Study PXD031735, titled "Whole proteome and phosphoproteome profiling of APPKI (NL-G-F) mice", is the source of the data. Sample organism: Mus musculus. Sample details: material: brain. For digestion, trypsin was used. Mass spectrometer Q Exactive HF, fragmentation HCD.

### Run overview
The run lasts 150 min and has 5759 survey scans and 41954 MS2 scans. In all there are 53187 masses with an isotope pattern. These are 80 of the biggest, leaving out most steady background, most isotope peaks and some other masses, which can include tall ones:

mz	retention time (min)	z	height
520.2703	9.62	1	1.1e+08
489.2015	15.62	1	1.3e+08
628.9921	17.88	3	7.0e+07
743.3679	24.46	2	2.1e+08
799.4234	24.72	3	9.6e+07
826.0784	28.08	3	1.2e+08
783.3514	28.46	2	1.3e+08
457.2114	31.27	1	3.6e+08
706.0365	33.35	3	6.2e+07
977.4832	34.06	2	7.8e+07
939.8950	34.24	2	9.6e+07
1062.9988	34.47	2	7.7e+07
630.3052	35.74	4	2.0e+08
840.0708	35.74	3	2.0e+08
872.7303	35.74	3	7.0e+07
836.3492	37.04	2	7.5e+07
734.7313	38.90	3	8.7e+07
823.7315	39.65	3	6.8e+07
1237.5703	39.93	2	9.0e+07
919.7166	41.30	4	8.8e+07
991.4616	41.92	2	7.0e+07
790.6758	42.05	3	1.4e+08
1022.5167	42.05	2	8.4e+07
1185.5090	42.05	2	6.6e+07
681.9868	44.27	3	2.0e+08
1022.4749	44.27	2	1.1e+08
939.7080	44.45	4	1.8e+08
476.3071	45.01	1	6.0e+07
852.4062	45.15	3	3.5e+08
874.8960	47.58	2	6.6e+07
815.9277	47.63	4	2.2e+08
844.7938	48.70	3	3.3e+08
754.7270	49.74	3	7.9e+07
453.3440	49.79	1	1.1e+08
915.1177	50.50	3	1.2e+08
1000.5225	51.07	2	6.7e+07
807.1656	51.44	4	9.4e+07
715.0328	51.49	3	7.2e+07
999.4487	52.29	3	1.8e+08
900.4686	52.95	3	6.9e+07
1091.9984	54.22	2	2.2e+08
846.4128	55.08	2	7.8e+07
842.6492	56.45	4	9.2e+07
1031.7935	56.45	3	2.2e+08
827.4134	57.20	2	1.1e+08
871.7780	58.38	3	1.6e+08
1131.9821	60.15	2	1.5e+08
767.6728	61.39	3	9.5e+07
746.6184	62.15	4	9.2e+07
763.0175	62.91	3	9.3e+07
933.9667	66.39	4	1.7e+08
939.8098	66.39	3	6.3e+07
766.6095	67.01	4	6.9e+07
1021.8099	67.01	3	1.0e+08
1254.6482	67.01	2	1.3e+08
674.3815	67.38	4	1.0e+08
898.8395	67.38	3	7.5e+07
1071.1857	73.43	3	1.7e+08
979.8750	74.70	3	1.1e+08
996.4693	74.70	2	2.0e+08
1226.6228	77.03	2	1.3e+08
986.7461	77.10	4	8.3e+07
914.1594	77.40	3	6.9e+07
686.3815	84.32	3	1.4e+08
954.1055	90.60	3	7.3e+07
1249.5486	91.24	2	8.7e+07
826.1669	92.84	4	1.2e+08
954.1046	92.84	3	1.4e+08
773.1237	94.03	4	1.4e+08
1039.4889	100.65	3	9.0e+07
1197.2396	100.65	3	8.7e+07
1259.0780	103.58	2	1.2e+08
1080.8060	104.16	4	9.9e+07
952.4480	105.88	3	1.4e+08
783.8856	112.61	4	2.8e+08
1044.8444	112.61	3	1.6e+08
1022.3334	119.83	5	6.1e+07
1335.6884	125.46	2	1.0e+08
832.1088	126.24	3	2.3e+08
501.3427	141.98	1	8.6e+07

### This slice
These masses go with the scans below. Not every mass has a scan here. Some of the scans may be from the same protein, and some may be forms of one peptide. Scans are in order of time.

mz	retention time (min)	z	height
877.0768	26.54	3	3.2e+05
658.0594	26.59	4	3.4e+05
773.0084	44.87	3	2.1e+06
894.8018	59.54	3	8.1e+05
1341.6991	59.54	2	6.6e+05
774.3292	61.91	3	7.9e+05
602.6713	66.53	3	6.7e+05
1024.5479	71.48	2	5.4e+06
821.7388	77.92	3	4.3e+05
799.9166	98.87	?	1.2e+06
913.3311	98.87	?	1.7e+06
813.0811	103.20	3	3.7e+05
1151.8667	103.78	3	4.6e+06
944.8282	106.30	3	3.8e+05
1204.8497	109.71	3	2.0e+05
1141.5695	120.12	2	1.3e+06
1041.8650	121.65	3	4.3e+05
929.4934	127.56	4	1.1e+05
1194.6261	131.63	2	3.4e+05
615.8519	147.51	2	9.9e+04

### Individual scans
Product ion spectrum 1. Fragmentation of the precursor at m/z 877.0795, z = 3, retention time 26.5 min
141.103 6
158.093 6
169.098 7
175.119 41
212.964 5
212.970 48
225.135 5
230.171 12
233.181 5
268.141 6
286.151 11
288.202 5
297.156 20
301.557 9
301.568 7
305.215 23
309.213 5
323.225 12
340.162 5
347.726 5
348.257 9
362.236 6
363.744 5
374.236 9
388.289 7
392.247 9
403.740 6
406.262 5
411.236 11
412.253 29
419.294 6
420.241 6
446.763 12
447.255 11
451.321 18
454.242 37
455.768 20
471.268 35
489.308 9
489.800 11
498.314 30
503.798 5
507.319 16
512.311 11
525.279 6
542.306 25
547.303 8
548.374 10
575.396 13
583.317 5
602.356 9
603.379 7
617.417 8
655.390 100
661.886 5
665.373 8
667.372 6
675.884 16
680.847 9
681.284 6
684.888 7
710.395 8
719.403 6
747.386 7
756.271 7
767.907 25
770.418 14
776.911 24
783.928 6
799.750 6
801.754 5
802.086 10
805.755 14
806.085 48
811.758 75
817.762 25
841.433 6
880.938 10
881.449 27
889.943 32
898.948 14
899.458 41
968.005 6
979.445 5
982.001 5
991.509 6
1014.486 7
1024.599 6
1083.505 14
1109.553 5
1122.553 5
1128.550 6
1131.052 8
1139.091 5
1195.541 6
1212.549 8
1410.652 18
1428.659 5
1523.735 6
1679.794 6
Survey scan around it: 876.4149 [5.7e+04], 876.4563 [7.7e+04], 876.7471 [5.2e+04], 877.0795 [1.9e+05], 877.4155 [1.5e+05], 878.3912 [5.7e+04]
Ions assigned: 175.119 (y1) | 471.268 (y4) | 542.306 (y5) | 655.390 (y6) | 770.418 (y7) | 899.458 (y8) | 1014.486 (y9) | 617.417 (b2) | 309.213 (b2^2) | 158.093 (y1-NH3) | 286.151 (y2-NH3) | 454.242 (y4-NH3) | 525.279 (y5-NH3) | 881.449 (y8-H2O) | 1083.505 (y10-H3PO4) | 1212.549 (y11-H3PO4) | 1410.652 (y13-H3PO4) | 1523.735 (y14-H3PO4) | 412.253 (b4-H3PO4^2) | 455.768 (b5-H3PO4^2) | 512.311 (b6-H3PO4^2) | 675.884 (b9-H3PO4^2) | 297.156 (internal PAQ) | 305.215 (cleaved tag)
Hits: {"[+304.2071]-RRHS[+79.9663]SLPTES[+79.9663]DEDIAPAQR": "strong, 90%", "[+304.2071]-RRHSS[+79.9663]LPTES[+79.9663]DEDIAPAQR": "very weak, 10%"}
Localization is not certain.

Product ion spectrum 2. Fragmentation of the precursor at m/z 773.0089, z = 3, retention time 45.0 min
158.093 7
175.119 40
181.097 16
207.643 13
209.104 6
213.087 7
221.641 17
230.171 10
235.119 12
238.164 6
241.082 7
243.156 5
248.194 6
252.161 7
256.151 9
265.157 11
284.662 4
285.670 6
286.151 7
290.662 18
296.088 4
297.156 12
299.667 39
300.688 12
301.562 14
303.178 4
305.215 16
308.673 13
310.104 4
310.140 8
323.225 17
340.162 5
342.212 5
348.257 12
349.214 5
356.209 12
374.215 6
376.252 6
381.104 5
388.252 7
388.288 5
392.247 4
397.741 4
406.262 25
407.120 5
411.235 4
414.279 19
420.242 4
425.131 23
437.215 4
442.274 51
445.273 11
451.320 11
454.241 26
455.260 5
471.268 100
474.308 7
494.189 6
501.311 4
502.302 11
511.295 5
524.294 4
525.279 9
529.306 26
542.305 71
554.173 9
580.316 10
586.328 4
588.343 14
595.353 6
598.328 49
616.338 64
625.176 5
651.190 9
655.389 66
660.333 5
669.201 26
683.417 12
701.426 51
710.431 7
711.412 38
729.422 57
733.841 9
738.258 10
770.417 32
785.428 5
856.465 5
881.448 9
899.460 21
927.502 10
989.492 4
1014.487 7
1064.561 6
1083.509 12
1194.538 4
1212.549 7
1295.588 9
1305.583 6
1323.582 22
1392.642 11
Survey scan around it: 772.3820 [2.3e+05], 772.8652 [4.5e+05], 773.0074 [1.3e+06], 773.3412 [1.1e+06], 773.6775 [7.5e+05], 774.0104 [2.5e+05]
Against scan 1, this peptide measures about 312.21 Da lighter. Shared peaks include that scan's y1, y4, y5, y6, y7, y8 and y9.
Ions assigned: 175.119 (y1) | 303.178 (y2) | 374.215 (y3) | 471.268 (y4) | 542.305 (y5) | 655.389 (y6) | 770.417 (y7) | 899.460 (y8) | 1014.487 (y9) | 442.274 (b1) | 221.641 (b1^2) | 529.306 (b2) | 265.157 (b2^2) | 616.338 (b3) | 308.673 (b3^2) | 729.422 (b4) | 158.093 (y1-NH3) | 286.151 (y2-NH3) | 454.241 (y4-NH3) | 525.279 (y5-NH3) | 881.448 (y8-H2O) | 1083.509 (y10-H3PO4) | 1212.549 (y11-H3PO4) | 511.295 (b2-H2O) | 256.151 (b2-H2O^2) | 598.328 (b3-H2O) | 299.667 (b3-H2O^2) | 711.412 (b4-H2O) | 356.209 (b4-H2O^2) | 455.260 (b6-H3PO4^2) | 414.279 (a1) | 501.311 (a2) | 588.343 (a3) | 701.426 (a4) | 297.156 (internal PAQ) | 305.215 (cleaved tag)
Hits: {"[+304.2071]-HSSLPT[+79.9663]ES[+79.9663]DEDIAPAQR": "very strong, 98%"}

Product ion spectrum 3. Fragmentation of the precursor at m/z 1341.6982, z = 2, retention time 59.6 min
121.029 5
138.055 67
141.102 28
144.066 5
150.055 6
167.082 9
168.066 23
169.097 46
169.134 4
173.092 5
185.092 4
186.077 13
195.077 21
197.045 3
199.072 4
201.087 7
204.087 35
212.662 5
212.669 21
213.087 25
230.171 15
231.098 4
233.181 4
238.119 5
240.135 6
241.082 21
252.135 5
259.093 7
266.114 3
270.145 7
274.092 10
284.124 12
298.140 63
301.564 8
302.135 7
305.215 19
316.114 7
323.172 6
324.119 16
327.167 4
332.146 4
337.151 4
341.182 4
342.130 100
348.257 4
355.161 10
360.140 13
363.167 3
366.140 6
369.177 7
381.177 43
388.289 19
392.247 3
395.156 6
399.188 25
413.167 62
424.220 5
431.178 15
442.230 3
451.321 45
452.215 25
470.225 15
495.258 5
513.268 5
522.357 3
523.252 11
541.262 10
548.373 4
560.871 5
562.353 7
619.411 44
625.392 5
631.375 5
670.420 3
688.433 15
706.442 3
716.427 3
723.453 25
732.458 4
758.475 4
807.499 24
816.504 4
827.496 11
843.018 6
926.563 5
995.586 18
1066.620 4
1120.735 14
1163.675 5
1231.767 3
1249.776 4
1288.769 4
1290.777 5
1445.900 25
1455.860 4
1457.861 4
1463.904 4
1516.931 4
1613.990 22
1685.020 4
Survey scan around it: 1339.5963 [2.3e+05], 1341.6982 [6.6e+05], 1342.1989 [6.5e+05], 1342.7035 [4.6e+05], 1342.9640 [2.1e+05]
Ions assigned: 451.321 (y1) | 522.357 (y2) | 619.411 (y3) | 259.093 (b2) | 360.140 (b3) | 431.178 (b4) | 688.433 (y4-H3PO4) | 1120.735 (y5-H3PO4) | 1249.776 (y6-H3PO4) | 1445.900 (y8-H3PO4) | 1516.931 (y9-H3PO4) | 1613.990 (y10-H3PO4) | 807.499 (y10-H3PO4^2) | 1685.020 (y11-H3PO4) | 843.018 (y11-H3PO4^2) | 1163.675 (y18-H3PO4^2) | 241.082 (b2-H2O) | 342.130 (b3-H2O) | 413.167 (b4-H2O) | 231.098 (a2) | 332.146 (a3) | 240.135 (internal APA) | 252.135 (internal TAP-H2O) | 270.145 (internal TAP) | 284.124 (internal ETA-H2O) | 298.140 (internal PAE) | 302.135 (internal ETA) | 341.182 (internal TAPA) | 369.177 (internal APAE) | 399.188 (internal ETAP) | 470.225 (internal PAETA) | 541.262 (internal PAETAA) | 758.475 (internal PVEK[+304.2071]) | 926.563 (internal PAPVEK[+304.2071]) | 305.215 (cleaved tag)
Hits: {"[+42.0106]-SETAPAETAAPAPVEK[+304.2071]S[+79.9663]PAK[+304.2071]": "very strong, 99%"}

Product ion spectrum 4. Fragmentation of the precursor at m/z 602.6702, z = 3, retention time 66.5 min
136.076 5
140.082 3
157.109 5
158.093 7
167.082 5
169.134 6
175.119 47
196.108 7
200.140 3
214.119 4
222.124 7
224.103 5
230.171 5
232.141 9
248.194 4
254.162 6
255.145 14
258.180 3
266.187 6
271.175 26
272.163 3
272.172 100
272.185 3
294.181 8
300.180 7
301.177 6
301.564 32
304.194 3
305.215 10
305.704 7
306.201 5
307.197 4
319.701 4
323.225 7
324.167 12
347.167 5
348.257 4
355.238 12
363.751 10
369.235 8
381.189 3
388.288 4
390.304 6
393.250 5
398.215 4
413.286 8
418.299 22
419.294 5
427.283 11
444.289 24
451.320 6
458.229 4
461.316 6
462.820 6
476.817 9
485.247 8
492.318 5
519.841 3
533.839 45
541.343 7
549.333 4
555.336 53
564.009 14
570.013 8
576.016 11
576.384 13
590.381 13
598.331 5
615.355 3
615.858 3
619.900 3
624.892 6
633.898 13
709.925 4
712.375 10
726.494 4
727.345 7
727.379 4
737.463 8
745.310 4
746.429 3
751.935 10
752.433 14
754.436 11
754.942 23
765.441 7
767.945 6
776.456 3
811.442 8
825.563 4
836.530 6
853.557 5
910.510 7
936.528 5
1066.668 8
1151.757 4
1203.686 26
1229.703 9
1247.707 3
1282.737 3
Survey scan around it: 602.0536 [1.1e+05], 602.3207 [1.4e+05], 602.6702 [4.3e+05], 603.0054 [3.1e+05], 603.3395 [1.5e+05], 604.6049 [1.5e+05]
Ions assigned: 175.119 (y1) | 272.172 (y2) | 461.316 (b1) | 853.557 (b5) | 427.283 (b5^2) | 476.817 (b6^2) | 1066.668 (b7) | 533.839 (b7^2) | 590.381 (b8^2) | 633.898 (b9^2) | 157.109 (y1-H2O) | 158.093 (y1-NH3) | 254.162 (y2-H2O) | 255.145 (y2-NH3) | 1247.707 (y12-H3PO4) | 541.343 (b2-NH3) | 271.175 (b2-NH3^2) | 319.701 (b3-NH3^2) | 737.463 (b4-NH3) | 369.235 (b4-NH3^2) | 836.530 (b5-NH3) | 624.892 (b9-H2O^2) | 825.563 (a5) | 570.013 (parent-H3PO4^3) | 294.181 (internal PPV) | 393.250 (internal PPVV) | 492.318 (internal PPVVV) | 305.215 (cleaved tag)
Hits: {"[+304.2071]-RPPVVVNLSTS[+79.9663]PR": "moderate, 80%", "[+304.2071]-RPPVVVNLS[+79.9663]TSPR": "very weak, 15%"}
Localization is not certain.

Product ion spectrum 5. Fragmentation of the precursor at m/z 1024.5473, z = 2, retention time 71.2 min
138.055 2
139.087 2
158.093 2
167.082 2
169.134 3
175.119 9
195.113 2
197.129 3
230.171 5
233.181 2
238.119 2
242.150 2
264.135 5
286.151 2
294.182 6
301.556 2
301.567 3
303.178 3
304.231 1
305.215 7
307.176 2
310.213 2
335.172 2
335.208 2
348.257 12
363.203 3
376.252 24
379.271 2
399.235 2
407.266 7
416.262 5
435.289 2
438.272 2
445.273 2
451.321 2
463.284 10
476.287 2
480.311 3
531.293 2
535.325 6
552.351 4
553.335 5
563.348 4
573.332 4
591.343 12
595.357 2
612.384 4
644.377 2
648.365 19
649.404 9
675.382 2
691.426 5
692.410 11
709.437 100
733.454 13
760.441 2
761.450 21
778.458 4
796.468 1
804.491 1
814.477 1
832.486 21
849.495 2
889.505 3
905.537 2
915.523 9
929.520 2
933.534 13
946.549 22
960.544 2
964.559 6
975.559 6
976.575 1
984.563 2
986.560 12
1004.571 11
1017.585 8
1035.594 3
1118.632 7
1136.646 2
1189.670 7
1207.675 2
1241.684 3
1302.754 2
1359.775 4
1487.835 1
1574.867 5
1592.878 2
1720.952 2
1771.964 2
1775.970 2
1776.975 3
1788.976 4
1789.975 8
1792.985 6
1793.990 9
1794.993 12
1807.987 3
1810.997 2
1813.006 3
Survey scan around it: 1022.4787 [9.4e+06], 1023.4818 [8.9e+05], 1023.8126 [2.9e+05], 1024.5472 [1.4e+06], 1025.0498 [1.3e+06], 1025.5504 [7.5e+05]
Ions assigned: 175.119 (y1) | 303.178 (y2) | 416.262 (y3) | 612.384 (y5) | 709.437 (y6) | 376.252 (b1) | 463.284 (b2) | 591.343 (b3) | 648.365 (b4) | 761.450 (b5) | 832.486 (b6) | 933.534 (b7) | 1004.571 (b8) | 158.093 (y1-NH3) | 286.151 (y2-NH3) | 399.235 (y3-NH3) | 595.357 (y5-NH3) | 692.410 (y6-NH3) | 778.458 (y7-H3PO4) | 849.495 (y8-H3PO4) | 946.549 (y9-H3PO4) | 1017.585 (y10-H3PO4) | 1118.632 (y11-H3PO4) | 1189.670 (y12-H3PO4) | 1302.754 (y13-H3PO4) | 1359.775 (y14-H3PO4) | 1487.835 (y15-H3PO4) | 1574.867 (y16-H3PO4) | 445.273 (b2-H2O) | 573.332 (b3-H2O) | 814.477 (b6-H2O) | 915.523 (b7-H2O) | 986.560 (b8-H2O) | 1241.684 (b11-H3PO4) | 348.257 (a1) | 435.289 (a2) | 563.348 (a3) | 733.454 (a5) | 804.491 (a6) | 905.537 (a7) | 976.575 (a8) | 975.559 (parent-H3PO4^2) | 169.134 (internal PV-CO) | 195.113 (internal PP) | 197.129 (internal PV) | 242.150 (internal LQ) | 294.182 (internal PPV) | 310.213 (internal PVL) | 407.266 (internal PPVL) | 438.272 (internal PVLQ) | 535.325 (internal PPVLQ) | 305.215 (cleaved tag)
Hits: {"[+304.2071]-ASQGLATAPAS[+79.9663]PPVLQR": "very strong, 99%"}

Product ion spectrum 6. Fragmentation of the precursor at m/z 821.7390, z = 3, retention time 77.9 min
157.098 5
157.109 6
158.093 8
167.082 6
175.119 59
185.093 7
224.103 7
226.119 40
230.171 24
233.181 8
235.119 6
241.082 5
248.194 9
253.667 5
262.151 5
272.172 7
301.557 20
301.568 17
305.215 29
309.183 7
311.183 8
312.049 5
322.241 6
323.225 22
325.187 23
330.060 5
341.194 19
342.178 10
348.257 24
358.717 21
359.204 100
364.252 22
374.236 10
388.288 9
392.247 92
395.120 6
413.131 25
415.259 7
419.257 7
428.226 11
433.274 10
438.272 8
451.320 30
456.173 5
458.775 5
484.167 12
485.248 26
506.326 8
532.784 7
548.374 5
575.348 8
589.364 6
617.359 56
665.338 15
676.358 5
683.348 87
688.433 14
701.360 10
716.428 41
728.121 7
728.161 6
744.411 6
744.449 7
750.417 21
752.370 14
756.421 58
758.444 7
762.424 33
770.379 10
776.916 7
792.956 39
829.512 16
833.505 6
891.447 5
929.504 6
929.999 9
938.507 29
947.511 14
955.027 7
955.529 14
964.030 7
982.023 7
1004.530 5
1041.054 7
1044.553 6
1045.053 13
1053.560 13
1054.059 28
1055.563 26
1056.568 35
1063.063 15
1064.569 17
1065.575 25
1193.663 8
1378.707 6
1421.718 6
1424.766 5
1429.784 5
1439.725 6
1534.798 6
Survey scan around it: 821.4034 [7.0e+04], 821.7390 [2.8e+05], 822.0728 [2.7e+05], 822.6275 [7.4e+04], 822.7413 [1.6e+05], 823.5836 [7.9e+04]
Ions assigned: 175.119 (y1) | 262.151 (y2) | 359.204 (y3) | 392.247 (b1) | 617.359 (b3) | 716.428 (b4) | 829.512 (b5) | 758.444 (b12^2) | 157.109 (y1-H2O) | 158.093 (y1-NH3) | 341.194 (y3-H2O) | 342.178 (y3-NH3) | 428.226 (y4-H3PO4) | 485.248 (y5-H3PO4) | 683.348 (y7-H3PO4) | 792.956 (b13-H3PO4^2) | 364.252 (a1) | 589.364 (a3) | 688.433 (a4) | 325.187 (internal PQV) | 438.272 (internal PQVL) | 305.215 (cleaved tag)
Hits: {"[+304.2071]-SPQVLSSSLGVRS[+79.9663]PTGS[+79.9663]PSR": "moderate, 80%", "[+304.2071]-SPQVLSS[+79.9663]SLGVRSPTGS[+79.9663]PSR": "very weak, 10%", "[+304.2071]-SPQVLSSS[+79.9663]LGVRSPTGS[+79.9663]PSR": "very weak, 5%"}
Localization is not certain.

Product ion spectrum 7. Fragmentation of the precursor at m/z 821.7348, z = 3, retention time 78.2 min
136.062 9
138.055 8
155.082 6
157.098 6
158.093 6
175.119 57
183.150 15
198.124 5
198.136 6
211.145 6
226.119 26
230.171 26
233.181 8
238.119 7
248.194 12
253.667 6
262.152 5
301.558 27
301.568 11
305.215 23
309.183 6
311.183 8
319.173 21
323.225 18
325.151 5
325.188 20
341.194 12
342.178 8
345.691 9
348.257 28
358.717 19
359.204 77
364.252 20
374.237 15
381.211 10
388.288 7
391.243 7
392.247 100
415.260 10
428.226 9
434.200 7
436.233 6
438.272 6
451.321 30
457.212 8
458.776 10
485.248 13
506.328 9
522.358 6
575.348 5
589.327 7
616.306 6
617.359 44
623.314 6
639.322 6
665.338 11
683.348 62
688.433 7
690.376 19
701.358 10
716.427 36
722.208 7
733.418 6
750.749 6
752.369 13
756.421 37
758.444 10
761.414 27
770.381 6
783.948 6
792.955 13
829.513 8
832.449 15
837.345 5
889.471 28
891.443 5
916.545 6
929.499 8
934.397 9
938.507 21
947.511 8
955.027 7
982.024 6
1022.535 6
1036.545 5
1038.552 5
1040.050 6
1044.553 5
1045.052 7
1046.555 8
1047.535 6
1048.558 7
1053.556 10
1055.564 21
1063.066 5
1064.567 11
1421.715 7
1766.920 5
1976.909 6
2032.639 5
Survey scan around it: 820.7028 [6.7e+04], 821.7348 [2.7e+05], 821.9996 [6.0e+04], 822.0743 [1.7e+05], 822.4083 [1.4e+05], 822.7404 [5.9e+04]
Ions assigned: 175.119 (y1) | 262.152 (y2) | 359.204 (y3) | 392.247 (b1) | 617.359 (b3) | 716.427 (b4) | 829.513 (b5) | 916.545 (b6) | 758.444 (b12^2) | 158.093 (y1-NH3) | 341.194 (y3-H2O) | 342.178 (y3-NH3) | 428.226 (y4-H3PO4) | 485.248 (y5-H3PO4) | 683.348 (y7-H3PO4) | 792.955 (b13-H3PO4^2) | 364.252 (a1) | 688.433 (a4) | 325.188 (internal PQV) | 438.272 (internal PQVL) | 305.215 (cleaved tag)
Hits: {"[+304.2071]-SPQVLSSSLGVRS[+79.9663]PTGS[+79.9663]PSR": "moderate, 65%", "[+304.2071]-SPQVLSS[+79.9663]SLGVRSPTGS[+79.9663]PSR": "very weak, 15%", "[+304.2071]-SPQVLSSS[+79.9663]LGVRSPTGS[+79.9663]PSR": "very weak, 10%"}
Localization is not certain.

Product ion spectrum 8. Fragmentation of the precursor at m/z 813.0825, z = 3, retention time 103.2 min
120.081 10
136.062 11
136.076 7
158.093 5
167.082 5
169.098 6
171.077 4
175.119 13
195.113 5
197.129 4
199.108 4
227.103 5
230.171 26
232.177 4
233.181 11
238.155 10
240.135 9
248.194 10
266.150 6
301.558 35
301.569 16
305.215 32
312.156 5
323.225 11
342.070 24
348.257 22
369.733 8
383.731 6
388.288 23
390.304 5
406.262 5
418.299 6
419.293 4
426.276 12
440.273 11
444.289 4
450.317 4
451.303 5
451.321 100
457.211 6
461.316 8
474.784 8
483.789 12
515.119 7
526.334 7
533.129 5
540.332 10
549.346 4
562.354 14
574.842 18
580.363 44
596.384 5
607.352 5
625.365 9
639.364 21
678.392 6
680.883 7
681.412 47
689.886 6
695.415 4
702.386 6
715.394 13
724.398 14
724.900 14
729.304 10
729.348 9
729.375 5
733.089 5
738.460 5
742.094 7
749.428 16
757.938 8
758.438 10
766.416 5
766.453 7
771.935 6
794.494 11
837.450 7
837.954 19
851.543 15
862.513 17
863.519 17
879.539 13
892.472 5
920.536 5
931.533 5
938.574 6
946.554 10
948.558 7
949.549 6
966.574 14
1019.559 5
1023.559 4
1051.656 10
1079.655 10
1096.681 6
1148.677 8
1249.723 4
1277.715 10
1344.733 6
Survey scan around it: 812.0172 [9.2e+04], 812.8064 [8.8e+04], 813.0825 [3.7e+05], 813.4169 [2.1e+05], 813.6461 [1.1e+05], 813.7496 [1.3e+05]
Ions assigned: 451.321 (y1) | 580.363 (y2) | 681.412 (y3) | 794.494 (y4) | 461.316 (b1) | 695.415 (b3) | 766.453 (b4) | 383.731 (b4^2) | 879.539 (b5) | 440.273 (b5^2) | 966.574 (b6) | 483.789 (b6^2) | 1079.655 (b7) | 540.332 (b7^2) | 562.354 (y2-H2O) | 863.519 (y5-H3PO4) | 607.352 (b2-NH3) | 678.392 (b3-NH3) | 749.428 (b4-NH3) | 862.513 (b5-NH3) | 948.558 (b6-H2O) | 949.549 (b6-NH3) | 474.784 (b6-H2O^2) | 1148.677 (b8-H3PO4) | 574.842 (b8-H3PO4^2) | 1277.715 (b9-H3PO4) | 639.364 (b9-H3PO4^2) | 689.886 (b10-H3PO4^2) | 596.384 (a2) | 738.460 (a4) | 851.543 (a5) | 938.574 (a6) | 1051.656 (a7) | 136.076 (imm. Y) | 305.215 (cleaved tag)
Hits: {"[+304.2071]-RYAALSLS[+79.9663]ETS[+79.9663]LTEK[+304.2071]": "strong, 95%"}

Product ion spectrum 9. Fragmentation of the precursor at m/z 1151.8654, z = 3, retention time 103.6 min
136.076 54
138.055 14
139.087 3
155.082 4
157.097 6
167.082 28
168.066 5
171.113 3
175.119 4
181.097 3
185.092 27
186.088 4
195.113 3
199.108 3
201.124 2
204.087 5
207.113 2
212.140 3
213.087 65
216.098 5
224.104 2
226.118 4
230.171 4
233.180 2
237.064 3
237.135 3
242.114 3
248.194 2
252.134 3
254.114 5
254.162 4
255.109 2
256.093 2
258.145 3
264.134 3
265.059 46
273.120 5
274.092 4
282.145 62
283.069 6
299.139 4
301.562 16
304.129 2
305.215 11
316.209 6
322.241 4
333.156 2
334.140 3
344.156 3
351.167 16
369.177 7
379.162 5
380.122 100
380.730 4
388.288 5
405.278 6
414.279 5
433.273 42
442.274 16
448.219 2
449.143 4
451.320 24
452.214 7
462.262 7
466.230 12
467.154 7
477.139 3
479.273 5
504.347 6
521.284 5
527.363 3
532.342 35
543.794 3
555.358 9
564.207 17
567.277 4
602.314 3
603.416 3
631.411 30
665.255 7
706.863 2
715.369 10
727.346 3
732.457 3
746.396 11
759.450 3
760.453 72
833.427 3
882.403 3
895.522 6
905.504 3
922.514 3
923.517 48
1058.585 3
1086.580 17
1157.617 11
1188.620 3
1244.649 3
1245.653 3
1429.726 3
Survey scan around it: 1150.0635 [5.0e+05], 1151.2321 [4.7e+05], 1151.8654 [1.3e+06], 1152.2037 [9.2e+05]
Ions assigned: 283.069 (y2) | 380.122 (y3) | 467.154 (y4) | 564.207 (y5) | 665.255 (y6) | 433.273 (b1) | 532.342 (b2) | 631.411 (b3) | 760.453 (b4) | 923.517 (b5) | 1086.580 (b6) | 1157.617 (b7) | 1244.649 (b8) | 1429.726 (b10) | 185.092 (y2-H3PO4) | 265.059 (y2-H2O) | 282.145 (y3-H3PO4) | 369.177 (y4-H3PO4) | 449.143 (y4-H2O) | 466.230 (y5-H3PO4) | 567.277 (y6-H3PO4) | 882.403 (y9-H3PO4) | 905.504 (b5-H2O) | 405.278 (a1) | 504.347 (a2) | 603.416 (a3) | 732.457 (a4) | 895.522 (a5) | 1058.585 (a6) | 155.082 (internal PG) | 171.113 (internal GI) | 181.097 (internal TP-H2O) | 186.088 (internal QG) | 199.108 (internal TP) | 216.098 (internal SQ) | 226.118 (internal PGA) | 254.162 (internal PR) | 255.109 (internal SQG-H2O) | 273.120 (internal SQG) | 344.156 (internal ASQG) | 479.273 (internal PGAPR) | 136.076 (imm. Y) | 305.215 (cleaved tag) | 1245.653 (b8 M+1)
Hits: {"[+304.2071]-QVVEYYASQGIS[+79.9663]PGAPRPSTPAM[+15.9949]TPSPS[+79.9663]P with an M+1 precursor": "moderate, 65%", "[+304.2071]-QVVEYYASQGISPGAPRPST[+79.9663]PAM[+15.9949]TPSPS[+79.9663]P with an M+1 precursor": "very weak, 25%", "[+304.2071]-QVVEYYASQGISPGAPRPS[+79.9663]TPAM[+15.9949]TPSPS[+79.9663]P with an M+1 precursor": "very weak, 10%"}
Localization is not certain.

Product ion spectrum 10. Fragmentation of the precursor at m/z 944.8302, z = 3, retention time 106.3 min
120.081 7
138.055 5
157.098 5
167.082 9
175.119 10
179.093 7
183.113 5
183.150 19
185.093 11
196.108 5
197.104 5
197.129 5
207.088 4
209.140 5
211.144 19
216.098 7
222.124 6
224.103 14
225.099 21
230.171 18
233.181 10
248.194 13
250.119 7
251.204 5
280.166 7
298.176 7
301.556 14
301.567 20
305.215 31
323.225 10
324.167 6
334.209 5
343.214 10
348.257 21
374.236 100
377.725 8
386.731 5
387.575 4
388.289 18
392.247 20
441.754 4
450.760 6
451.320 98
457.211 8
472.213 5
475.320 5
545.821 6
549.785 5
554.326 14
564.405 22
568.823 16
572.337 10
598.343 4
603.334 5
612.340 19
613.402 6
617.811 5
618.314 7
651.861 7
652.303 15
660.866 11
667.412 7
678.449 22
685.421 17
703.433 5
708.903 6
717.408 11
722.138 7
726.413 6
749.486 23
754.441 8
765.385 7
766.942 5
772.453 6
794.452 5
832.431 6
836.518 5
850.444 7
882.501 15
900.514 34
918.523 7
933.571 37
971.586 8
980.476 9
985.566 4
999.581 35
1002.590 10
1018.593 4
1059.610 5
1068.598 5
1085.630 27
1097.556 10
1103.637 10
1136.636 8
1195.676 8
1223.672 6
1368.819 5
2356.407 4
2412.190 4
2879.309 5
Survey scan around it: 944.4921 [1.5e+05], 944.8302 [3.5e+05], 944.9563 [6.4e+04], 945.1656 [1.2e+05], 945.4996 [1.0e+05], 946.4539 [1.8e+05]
Ions assigned: 451.320 (y1) | 564.405 (y2) | 678.449 (y3) | 749.486 (y4) | 836.518 (y5) | 933.571 (y6) | 472.213 (b1) | 1097.556 (b7) | 617.811 (b8^2) | 1002.590 (y7-H3PO4) | 1103.637 (y8-H3PO4) | 572.337 (b3-H3PO4) | 652.303 (b3-H2O) | 685.421 (b4-H3PO4) | 765.385 (b4-H2O) | 772.453 (b5-H3PO4) | 900.514 (b6-H3PO4) | 980.476 (b6-H2O) | 999.581 (b7-H3PO4) | 1136.636 (b8-H3PO4) | 568.823 (b8-H3PO4^2) | 1223.672 (b9-H3PO4) | 612.340 (b9-H3PO4^2) | 660.866 (b10-H3PO4^2) | 717.408 (b11-H3PO4^2) | 766.942 (b12-H3PO4^2) | 280.166 (internal SPL-H2O) | 298.176 (internal SPL) | 324.167 (internal VHS) | 305.215 (cleaved tag) | 618.314 (b8^2 M+1)
Hits: {"[+304.2071]-S[+79.9663]PTLSQVHSPLVTS[+79.9663]PSANLK[+304.2071] with an M+1 precursor": "strong, 95%"}

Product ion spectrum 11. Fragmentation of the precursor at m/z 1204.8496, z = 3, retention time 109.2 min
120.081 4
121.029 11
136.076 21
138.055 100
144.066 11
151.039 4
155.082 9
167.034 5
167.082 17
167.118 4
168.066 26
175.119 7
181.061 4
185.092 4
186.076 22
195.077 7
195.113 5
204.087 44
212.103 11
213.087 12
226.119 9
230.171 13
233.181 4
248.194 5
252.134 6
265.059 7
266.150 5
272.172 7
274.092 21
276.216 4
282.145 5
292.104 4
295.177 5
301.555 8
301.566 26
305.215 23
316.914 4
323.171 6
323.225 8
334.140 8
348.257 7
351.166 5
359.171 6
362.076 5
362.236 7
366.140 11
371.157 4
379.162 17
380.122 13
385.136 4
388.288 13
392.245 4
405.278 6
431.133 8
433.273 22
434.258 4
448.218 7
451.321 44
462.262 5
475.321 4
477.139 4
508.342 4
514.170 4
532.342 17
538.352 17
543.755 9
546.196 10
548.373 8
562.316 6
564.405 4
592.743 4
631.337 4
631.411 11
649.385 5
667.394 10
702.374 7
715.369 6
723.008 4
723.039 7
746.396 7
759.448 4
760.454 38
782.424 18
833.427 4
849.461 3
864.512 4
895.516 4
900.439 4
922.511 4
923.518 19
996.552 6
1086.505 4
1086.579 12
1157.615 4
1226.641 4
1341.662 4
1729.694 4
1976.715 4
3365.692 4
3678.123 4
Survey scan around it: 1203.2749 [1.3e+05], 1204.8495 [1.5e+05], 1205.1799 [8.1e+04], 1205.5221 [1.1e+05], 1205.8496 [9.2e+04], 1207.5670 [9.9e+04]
Ions assigned: 380.122 (y3) | 433.273 (b1) | 532.342 (b2) | 631.411 (b3) | 760.454 (b4) | 923.518 (b5) | 1086.579 (b6) | 1157.615 (b7) | 185.092 (y2-H3PO4) | 265.059 (y2-H2O) | 282.145 (y3-H3PO4) | 546.196 (y5-H3PO4) | 1226.641 (b8-H2O) | 405.278 (a1) | 895.516 (a5) | 136.076 (imm. Y) | 305.215 (cleaved tag)
Hits: {"[+304.2071]-QVVEYYASQGISPGAPRPST[+79.9663]PAM[+15.9949]T[+79.9663]PS[+79.9663]PS[+79.9663]P": "very weak, 20%", "[+304.2071]-QVVEYYASQGIS[+79.9663]PGAPRPSTPAM[+15.9949]T[+79.9663]PS[+79.9663]PS[+79.9663]P": "very weak, 15%", "[+304.2071]-QVVEYYASQGIS[+79.9663]PGAPRPST[+79.9663]PAM[+15.9949]TPS[+79.9663]PS[+79.9663]P": "very weak, 15%", "[+304.2071]-QVVEYYASQGIS[+79.9663]PGAPRPST[+79.9663]PAM[+15.9949]T[+79.9663]PSPS[+79.9663]P": "very weak, 10%"}
Localization is not certain.

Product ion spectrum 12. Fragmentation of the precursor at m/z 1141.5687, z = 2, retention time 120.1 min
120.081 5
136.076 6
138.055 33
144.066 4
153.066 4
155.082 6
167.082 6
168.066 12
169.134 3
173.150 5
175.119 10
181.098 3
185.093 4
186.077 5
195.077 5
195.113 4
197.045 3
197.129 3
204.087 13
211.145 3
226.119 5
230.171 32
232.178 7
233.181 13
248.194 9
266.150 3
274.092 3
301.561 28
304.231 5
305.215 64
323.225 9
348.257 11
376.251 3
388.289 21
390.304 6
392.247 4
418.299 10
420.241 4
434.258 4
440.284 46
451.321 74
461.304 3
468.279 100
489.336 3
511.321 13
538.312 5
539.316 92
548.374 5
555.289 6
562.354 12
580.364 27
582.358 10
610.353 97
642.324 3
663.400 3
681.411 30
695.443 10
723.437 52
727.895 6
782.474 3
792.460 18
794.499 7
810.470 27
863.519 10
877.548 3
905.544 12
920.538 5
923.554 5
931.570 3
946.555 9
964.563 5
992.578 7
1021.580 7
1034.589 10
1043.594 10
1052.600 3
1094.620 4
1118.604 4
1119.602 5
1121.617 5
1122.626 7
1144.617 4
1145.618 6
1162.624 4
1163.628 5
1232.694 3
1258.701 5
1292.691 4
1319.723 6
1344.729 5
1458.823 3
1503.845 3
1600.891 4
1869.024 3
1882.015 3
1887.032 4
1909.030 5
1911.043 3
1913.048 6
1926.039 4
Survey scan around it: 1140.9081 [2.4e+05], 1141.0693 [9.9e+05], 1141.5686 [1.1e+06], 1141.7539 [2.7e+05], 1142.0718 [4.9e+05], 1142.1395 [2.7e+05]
Ions assigned: 451.321 (y1) | 580.364 (y2) | 681.411 (y3) | 794.499 (y4) | 468.279 (b1) | 539.316 (b2) | 610.353 (b3) | 723.437 (b4) | 810.470 (b5) | 923.554 (b6) | 562.354 (y2-H2O) | 663.400 (y3-H2O) | 863.519 (y5-H3PO4) | 964.563 (y6-H3PO4) | 792.460 (b5-H2O) | 905.544 (b6-H2O) | 992.578 (b7-H3PO4) | 1121.617 (b8-H3PO4) | 440.284 (a1) | 511.321 (a2) | 582.358 (a3) | 695.443 (a4) | 782.474 (a5) | 136.076 (imm. Y) | 305.215 (cleaved tag) | 1122.626 (b8-H3PO4 M+1)
Hits: {"[+304.2071]-YAALSLS[+79.9663]ETS[+79.9663]LTEK[+304.2071] with an M+1 precursor": "strong, 90%", "[+304.2071]-YAALSLS[+79.9663]ET[+79.9663]SLTEK[+304.2071] with an M+1 precursor": "very weak, 10%"}
Localization is not certain.

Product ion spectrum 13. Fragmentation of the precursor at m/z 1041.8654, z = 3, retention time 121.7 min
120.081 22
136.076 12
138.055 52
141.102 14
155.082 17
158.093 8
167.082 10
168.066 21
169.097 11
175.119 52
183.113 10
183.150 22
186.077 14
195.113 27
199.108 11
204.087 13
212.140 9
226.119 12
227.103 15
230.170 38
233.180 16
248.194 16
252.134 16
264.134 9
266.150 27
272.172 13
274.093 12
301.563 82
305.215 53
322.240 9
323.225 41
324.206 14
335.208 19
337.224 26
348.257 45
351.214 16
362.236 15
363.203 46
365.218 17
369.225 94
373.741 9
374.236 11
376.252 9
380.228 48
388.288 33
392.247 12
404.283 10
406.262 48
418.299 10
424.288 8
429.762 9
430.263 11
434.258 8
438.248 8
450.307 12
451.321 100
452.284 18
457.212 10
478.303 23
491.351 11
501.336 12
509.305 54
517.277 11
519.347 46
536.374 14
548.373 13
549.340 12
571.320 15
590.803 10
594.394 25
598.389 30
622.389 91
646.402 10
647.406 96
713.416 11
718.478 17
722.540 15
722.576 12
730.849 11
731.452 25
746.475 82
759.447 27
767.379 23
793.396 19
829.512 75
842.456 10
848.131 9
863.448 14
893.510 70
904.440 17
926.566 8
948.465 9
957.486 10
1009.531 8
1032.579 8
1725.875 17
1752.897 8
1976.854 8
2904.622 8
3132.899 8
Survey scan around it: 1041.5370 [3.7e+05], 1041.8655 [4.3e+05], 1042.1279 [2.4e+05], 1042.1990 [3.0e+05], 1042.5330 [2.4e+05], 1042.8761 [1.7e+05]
Ions assigned: 175.119 (y1) | 272.172 (y2) | 369.225 (y3) | 406.262 (b1) | 519.347 (b2) | 647.406 (b3) | 746.475 (b4) | 893.510 (b5) | 158.093 (y1-NH3) | 351.214 (y3-H2O) | 438.248 (y4-H3PO4) | 948.465 (y10-H3PO4) | 501.336 (b2-H2O) | 829.512 (b5-CH4SO) | 926.566 (b6-CH4SO) | 491.351 (a2) | 718.478 (a4) | 226.119 (internal APG) | 252.134 (internal PGP) | 266.150 (internal PPA) | 363.203 (internal PPPA) | 365.218 (internal PGPL) | 478.303 (internal PGPLL) | 517.277 (internal PPPAPG) | 549.340 (internal PGPLLA) | 305.215 (cleaved tag)
Hits: {"[+304.2071]-TLQVM[+15.9949]PPPAPGPLLASWHGGTGTS[+79.9663]PPR with an M+1 precursor": "strong, 85%"}

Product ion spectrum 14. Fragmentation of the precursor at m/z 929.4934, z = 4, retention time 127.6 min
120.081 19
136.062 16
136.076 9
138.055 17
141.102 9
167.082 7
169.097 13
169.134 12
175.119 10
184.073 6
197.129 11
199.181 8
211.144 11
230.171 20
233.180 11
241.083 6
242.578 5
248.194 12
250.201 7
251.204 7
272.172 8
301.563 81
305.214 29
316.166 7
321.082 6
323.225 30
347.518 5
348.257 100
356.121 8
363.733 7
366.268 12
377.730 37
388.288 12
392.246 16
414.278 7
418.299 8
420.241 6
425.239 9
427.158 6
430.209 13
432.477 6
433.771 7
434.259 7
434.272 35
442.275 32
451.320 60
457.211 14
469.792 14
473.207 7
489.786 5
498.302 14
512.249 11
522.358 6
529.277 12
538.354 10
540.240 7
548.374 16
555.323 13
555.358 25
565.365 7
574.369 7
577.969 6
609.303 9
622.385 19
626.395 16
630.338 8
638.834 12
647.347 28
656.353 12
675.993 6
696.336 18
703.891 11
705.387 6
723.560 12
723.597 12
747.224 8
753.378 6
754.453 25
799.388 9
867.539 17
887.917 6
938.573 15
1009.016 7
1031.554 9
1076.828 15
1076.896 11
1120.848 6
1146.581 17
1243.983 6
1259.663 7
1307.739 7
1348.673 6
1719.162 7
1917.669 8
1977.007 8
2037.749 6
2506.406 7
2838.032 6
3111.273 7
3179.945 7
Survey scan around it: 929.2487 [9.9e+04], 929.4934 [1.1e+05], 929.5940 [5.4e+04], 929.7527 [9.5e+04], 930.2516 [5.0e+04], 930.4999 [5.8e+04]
Ions assigned: 451.320 (y1) | 565.365 (y2) | 622.385 (y3) | 1031.554 (y8) | 1146.581 (y9) | 1259.663 (y10) | 630.338 (y10^2) | 442.275 (b1) | 555.358 (b2) | 626.395 (b3) | 754.453 (b4) | 377.730 (b4^2) | 867.539 (b5) | 434.272 (b5^2) | 938.573 (b6) | 469.792 (b6^2) | 498.302 (b7^2) | 555.323 (b8^2) | 696.336 (b10^2) | 489.786 (b7-NH3^2) | 647.347 (b10-H3PO4^2) | 703.891 (b11-H3PO4^2) | 414.278 (a1) | 316.166 (internal PAF) | 430.209 (internal PAFN) | 529.277 (internal PAFNV) | 120.081 (imm. F) | 305.214 (cleaved tag)
Hits: {"[+304.2071]-HIAQLAGNS[+79.9663]DLILPVPAFNVIN[+0.9840]GGSHAGNK[+304.2071] with an M+1 precursor": "strong, 90%"}

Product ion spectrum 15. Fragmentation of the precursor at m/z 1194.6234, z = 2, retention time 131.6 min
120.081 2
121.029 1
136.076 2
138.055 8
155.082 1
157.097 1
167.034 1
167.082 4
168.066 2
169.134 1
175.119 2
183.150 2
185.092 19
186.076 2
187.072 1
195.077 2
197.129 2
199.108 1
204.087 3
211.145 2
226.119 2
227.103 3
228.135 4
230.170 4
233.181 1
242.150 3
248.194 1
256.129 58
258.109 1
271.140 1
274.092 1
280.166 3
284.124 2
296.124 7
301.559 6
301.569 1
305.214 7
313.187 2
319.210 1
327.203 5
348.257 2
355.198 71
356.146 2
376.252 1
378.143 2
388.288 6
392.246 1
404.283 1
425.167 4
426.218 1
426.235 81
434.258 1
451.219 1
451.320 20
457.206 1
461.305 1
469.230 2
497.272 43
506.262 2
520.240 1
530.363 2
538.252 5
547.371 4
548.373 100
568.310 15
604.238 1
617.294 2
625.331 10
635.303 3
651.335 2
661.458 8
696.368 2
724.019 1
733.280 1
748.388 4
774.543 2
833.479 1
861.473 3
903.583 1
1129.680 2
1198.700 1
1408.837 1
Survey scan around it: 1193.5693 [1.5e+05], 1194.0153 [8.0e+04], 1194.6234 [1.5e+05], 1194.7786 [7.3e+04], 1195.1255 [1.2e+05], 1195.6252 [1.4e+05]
Ions assigned: 451.320 (y1) | 548.373 (y2) | 661.458 (y3) | 774.543 (y4) | 903.583 (y5) | 1129.680 (y7) | 185.092 (b2) | 256.129 (b3) | 355.198 (b4) | 426.235 (b5) | 497.272 (b6) | 568.310 (b7) | 625.331 (b8) | 696.368 (b9) | 530.363 (y2-H2O) | 1198.700 (y8-H3PO4) | 1408.837 (y10-H3PO4) | 833.479 (y13-H3PO4^2) | 167.082 (b2-H2O) | 157.097 (a2) | 228.135 (a3) | 327.203 (a4) | 183.150 (internal PL-CO) | 187.072 (internal GE) | 199.108 (internal EP-CO) | 211.145 (internal PL) | 227.103 (internal EP) | 242.150 (internal AAV) | 258.109 (internal AGE) | 271.140 (internal AAAG) | 284.124 (internal GEP) | 313.187 (internal AAVA) | 356.146 (internal PEE) | 378.143 (internal PLS[+79.9663]) | 469.230 (internal PEEL) | 604.238 (internal PLS[+79.9663]PE) | 733.280 (internal PLS[+79.9663]PEE) | 305.214 (cleaved tag)
Hits: {"[+42.0106]-AAAVAAAGAGEPLS[+79.9663]PEELLPK[+304.2071]": "very strong, 99%"}

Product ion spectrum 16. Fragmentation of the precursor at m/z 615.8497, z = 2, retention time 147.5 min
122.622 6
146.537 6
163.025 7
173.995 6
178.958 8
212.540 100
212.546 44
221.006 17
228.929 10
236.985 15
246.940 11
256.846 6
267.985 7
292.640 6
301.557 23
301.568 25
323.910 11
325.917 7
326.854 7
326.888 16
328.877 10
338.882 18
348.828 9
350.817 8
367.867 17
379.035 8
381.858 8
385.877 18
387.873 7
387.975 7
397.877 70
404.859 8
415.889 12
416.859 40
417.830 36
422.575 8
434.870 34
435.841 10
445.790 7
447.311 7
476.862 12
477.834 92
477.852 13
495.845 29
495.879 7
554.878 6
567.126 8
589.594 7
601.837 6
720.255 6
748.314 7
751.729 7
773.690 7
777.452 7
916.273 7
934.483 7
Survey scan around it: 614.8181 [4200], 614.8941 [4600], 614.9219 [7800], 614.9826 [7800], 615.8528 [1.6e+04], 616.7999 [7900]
Ions assigned: none made
Hits: unknown

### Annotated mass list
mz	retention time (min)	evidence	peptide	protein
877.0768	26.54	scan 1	[+304.2071]-RRHS[+79.9663]SLPTES[+79.9663]DEDIAPAQR (site uncertain)	Ap3d1
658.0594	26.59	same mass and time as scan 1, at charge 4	[+304.2071]-RRHS[+79.9663]SLPTES[+79.9663]DEDIAPAQR (site uncertain)	Ap3d1
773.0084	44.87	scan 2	[+304.2071]-HSSLPT[+79.9663]ES[+79.9663]DEDIAPAQR	Ap3d1
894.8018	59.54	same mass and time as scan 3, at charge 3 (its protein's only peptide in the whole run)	[+42.0106]-SETAPAETAAPAPVEK[+304.2071]S[+79.9663]PAK[+304.2071]	H1-5 (rests on one peptide)
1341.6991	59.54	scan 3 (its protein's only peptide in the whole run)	[+42.0106]-SETAPAETAAPAPVEK[+304.2071]S[+79.9663]PAK[+304.2071]	H1-5 (rests on one peptide)
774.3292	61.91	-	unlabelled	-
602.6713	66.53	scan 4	[+304.2071]-RPPVVVNLSTS[+79.9663]PR (site uncertain)	Ajm1
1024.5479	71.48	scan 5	[+304.2071]-ASQGLATAPAS[+79.9663]PPVLQR	Ajm1
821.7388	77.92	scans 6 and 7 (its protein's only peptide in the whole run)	[+304.2071]-SPQVLSSSLGVRS[+79.9663]PTGS[+79.9663]PSR (site uncertain)	Bcl9l (rests on one peptide)
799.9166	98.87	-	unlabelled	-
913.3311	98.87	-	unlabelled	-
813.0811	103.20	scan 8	[+304.2071]-RYAALSLS[+79.9663]ETS[+79.9663]LTEK[+304.2071]	Ajm1
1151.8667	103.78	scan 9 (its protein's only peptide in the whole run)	[+304.2071]-QVVEYYASQGIS[+79.9663]PGAPRPSTPAM[+15.9949]TPSPS[+79.9663]P with an M+1 precursor (site uncertain)	Cpne6 (rests on one peptide)
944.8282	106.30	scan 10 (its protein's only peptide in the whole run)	[+304.2071]-S[+79.9663]PTLSQVHSPLVTS[+79.9663]PSANLK[+304.2071] with an M+1 precursor	Bcl9l (rests on one peptide)
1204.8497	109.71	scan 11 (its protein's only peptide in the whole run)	[+304.2071]-QVVEYYASQGISPGAPRPST[+79.9663]PAM[+15.9949]T[+79.9663]PS[+79.9663]PS[+79.9663]P (only a guess)	Cpne6, if the peptide is right (rests on one peptide)
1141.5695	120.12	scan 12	[+304.2071]-YAALSLS[+79.9663]ETS[+79.9663]LTEK[+304.2071] with an M+1 precursor (site uncertain)	Ajm1
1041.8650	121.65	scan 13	[+304.2071]-TLQVM[+15.9949]PPPAPGPLLASWHGGTGTS[+79.9663]PPR with an M+1 precursor	Ajm1
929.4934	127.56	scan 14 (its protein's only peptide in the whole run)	[+304.2071]-HIAQLAGNS[+79.9663]DLILPVPAFNVIN[+0.9840]GGSHAGNK[+304.2071] with an M+1 precursor	Eno2 (rests on one peptide)
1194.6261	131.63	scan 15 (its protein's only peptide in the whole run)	[+42.0106]-AAAVAAAGAGEPLS[+79.9663]PEELLPK[+304.2071]	Tomm22 (rests on one peptide)
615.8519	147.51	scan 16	unlabelled	-

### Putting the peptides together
- Scans 1 and 2: 2 peptides of AP-3 complex subunit delta-1 (Ap3d1, O54774). These scans cover residues 751-769 of its 1199 residues.
- Scans 4, 5, 8, 12 and 13: 5 peptides of Apical junction component 1 homolog (Ajm1, A2AJA9). These scans cover residues 99-115, 411-437 and 489-516 of its 974 residues.
- Scans 6, 7 and 10: 2 peptides of B-cell CLL/lymphoma 9-like protein (Bcl9l, Q67FY2). These scans cover residues 931-950 and 972-991 of its 1494 residues.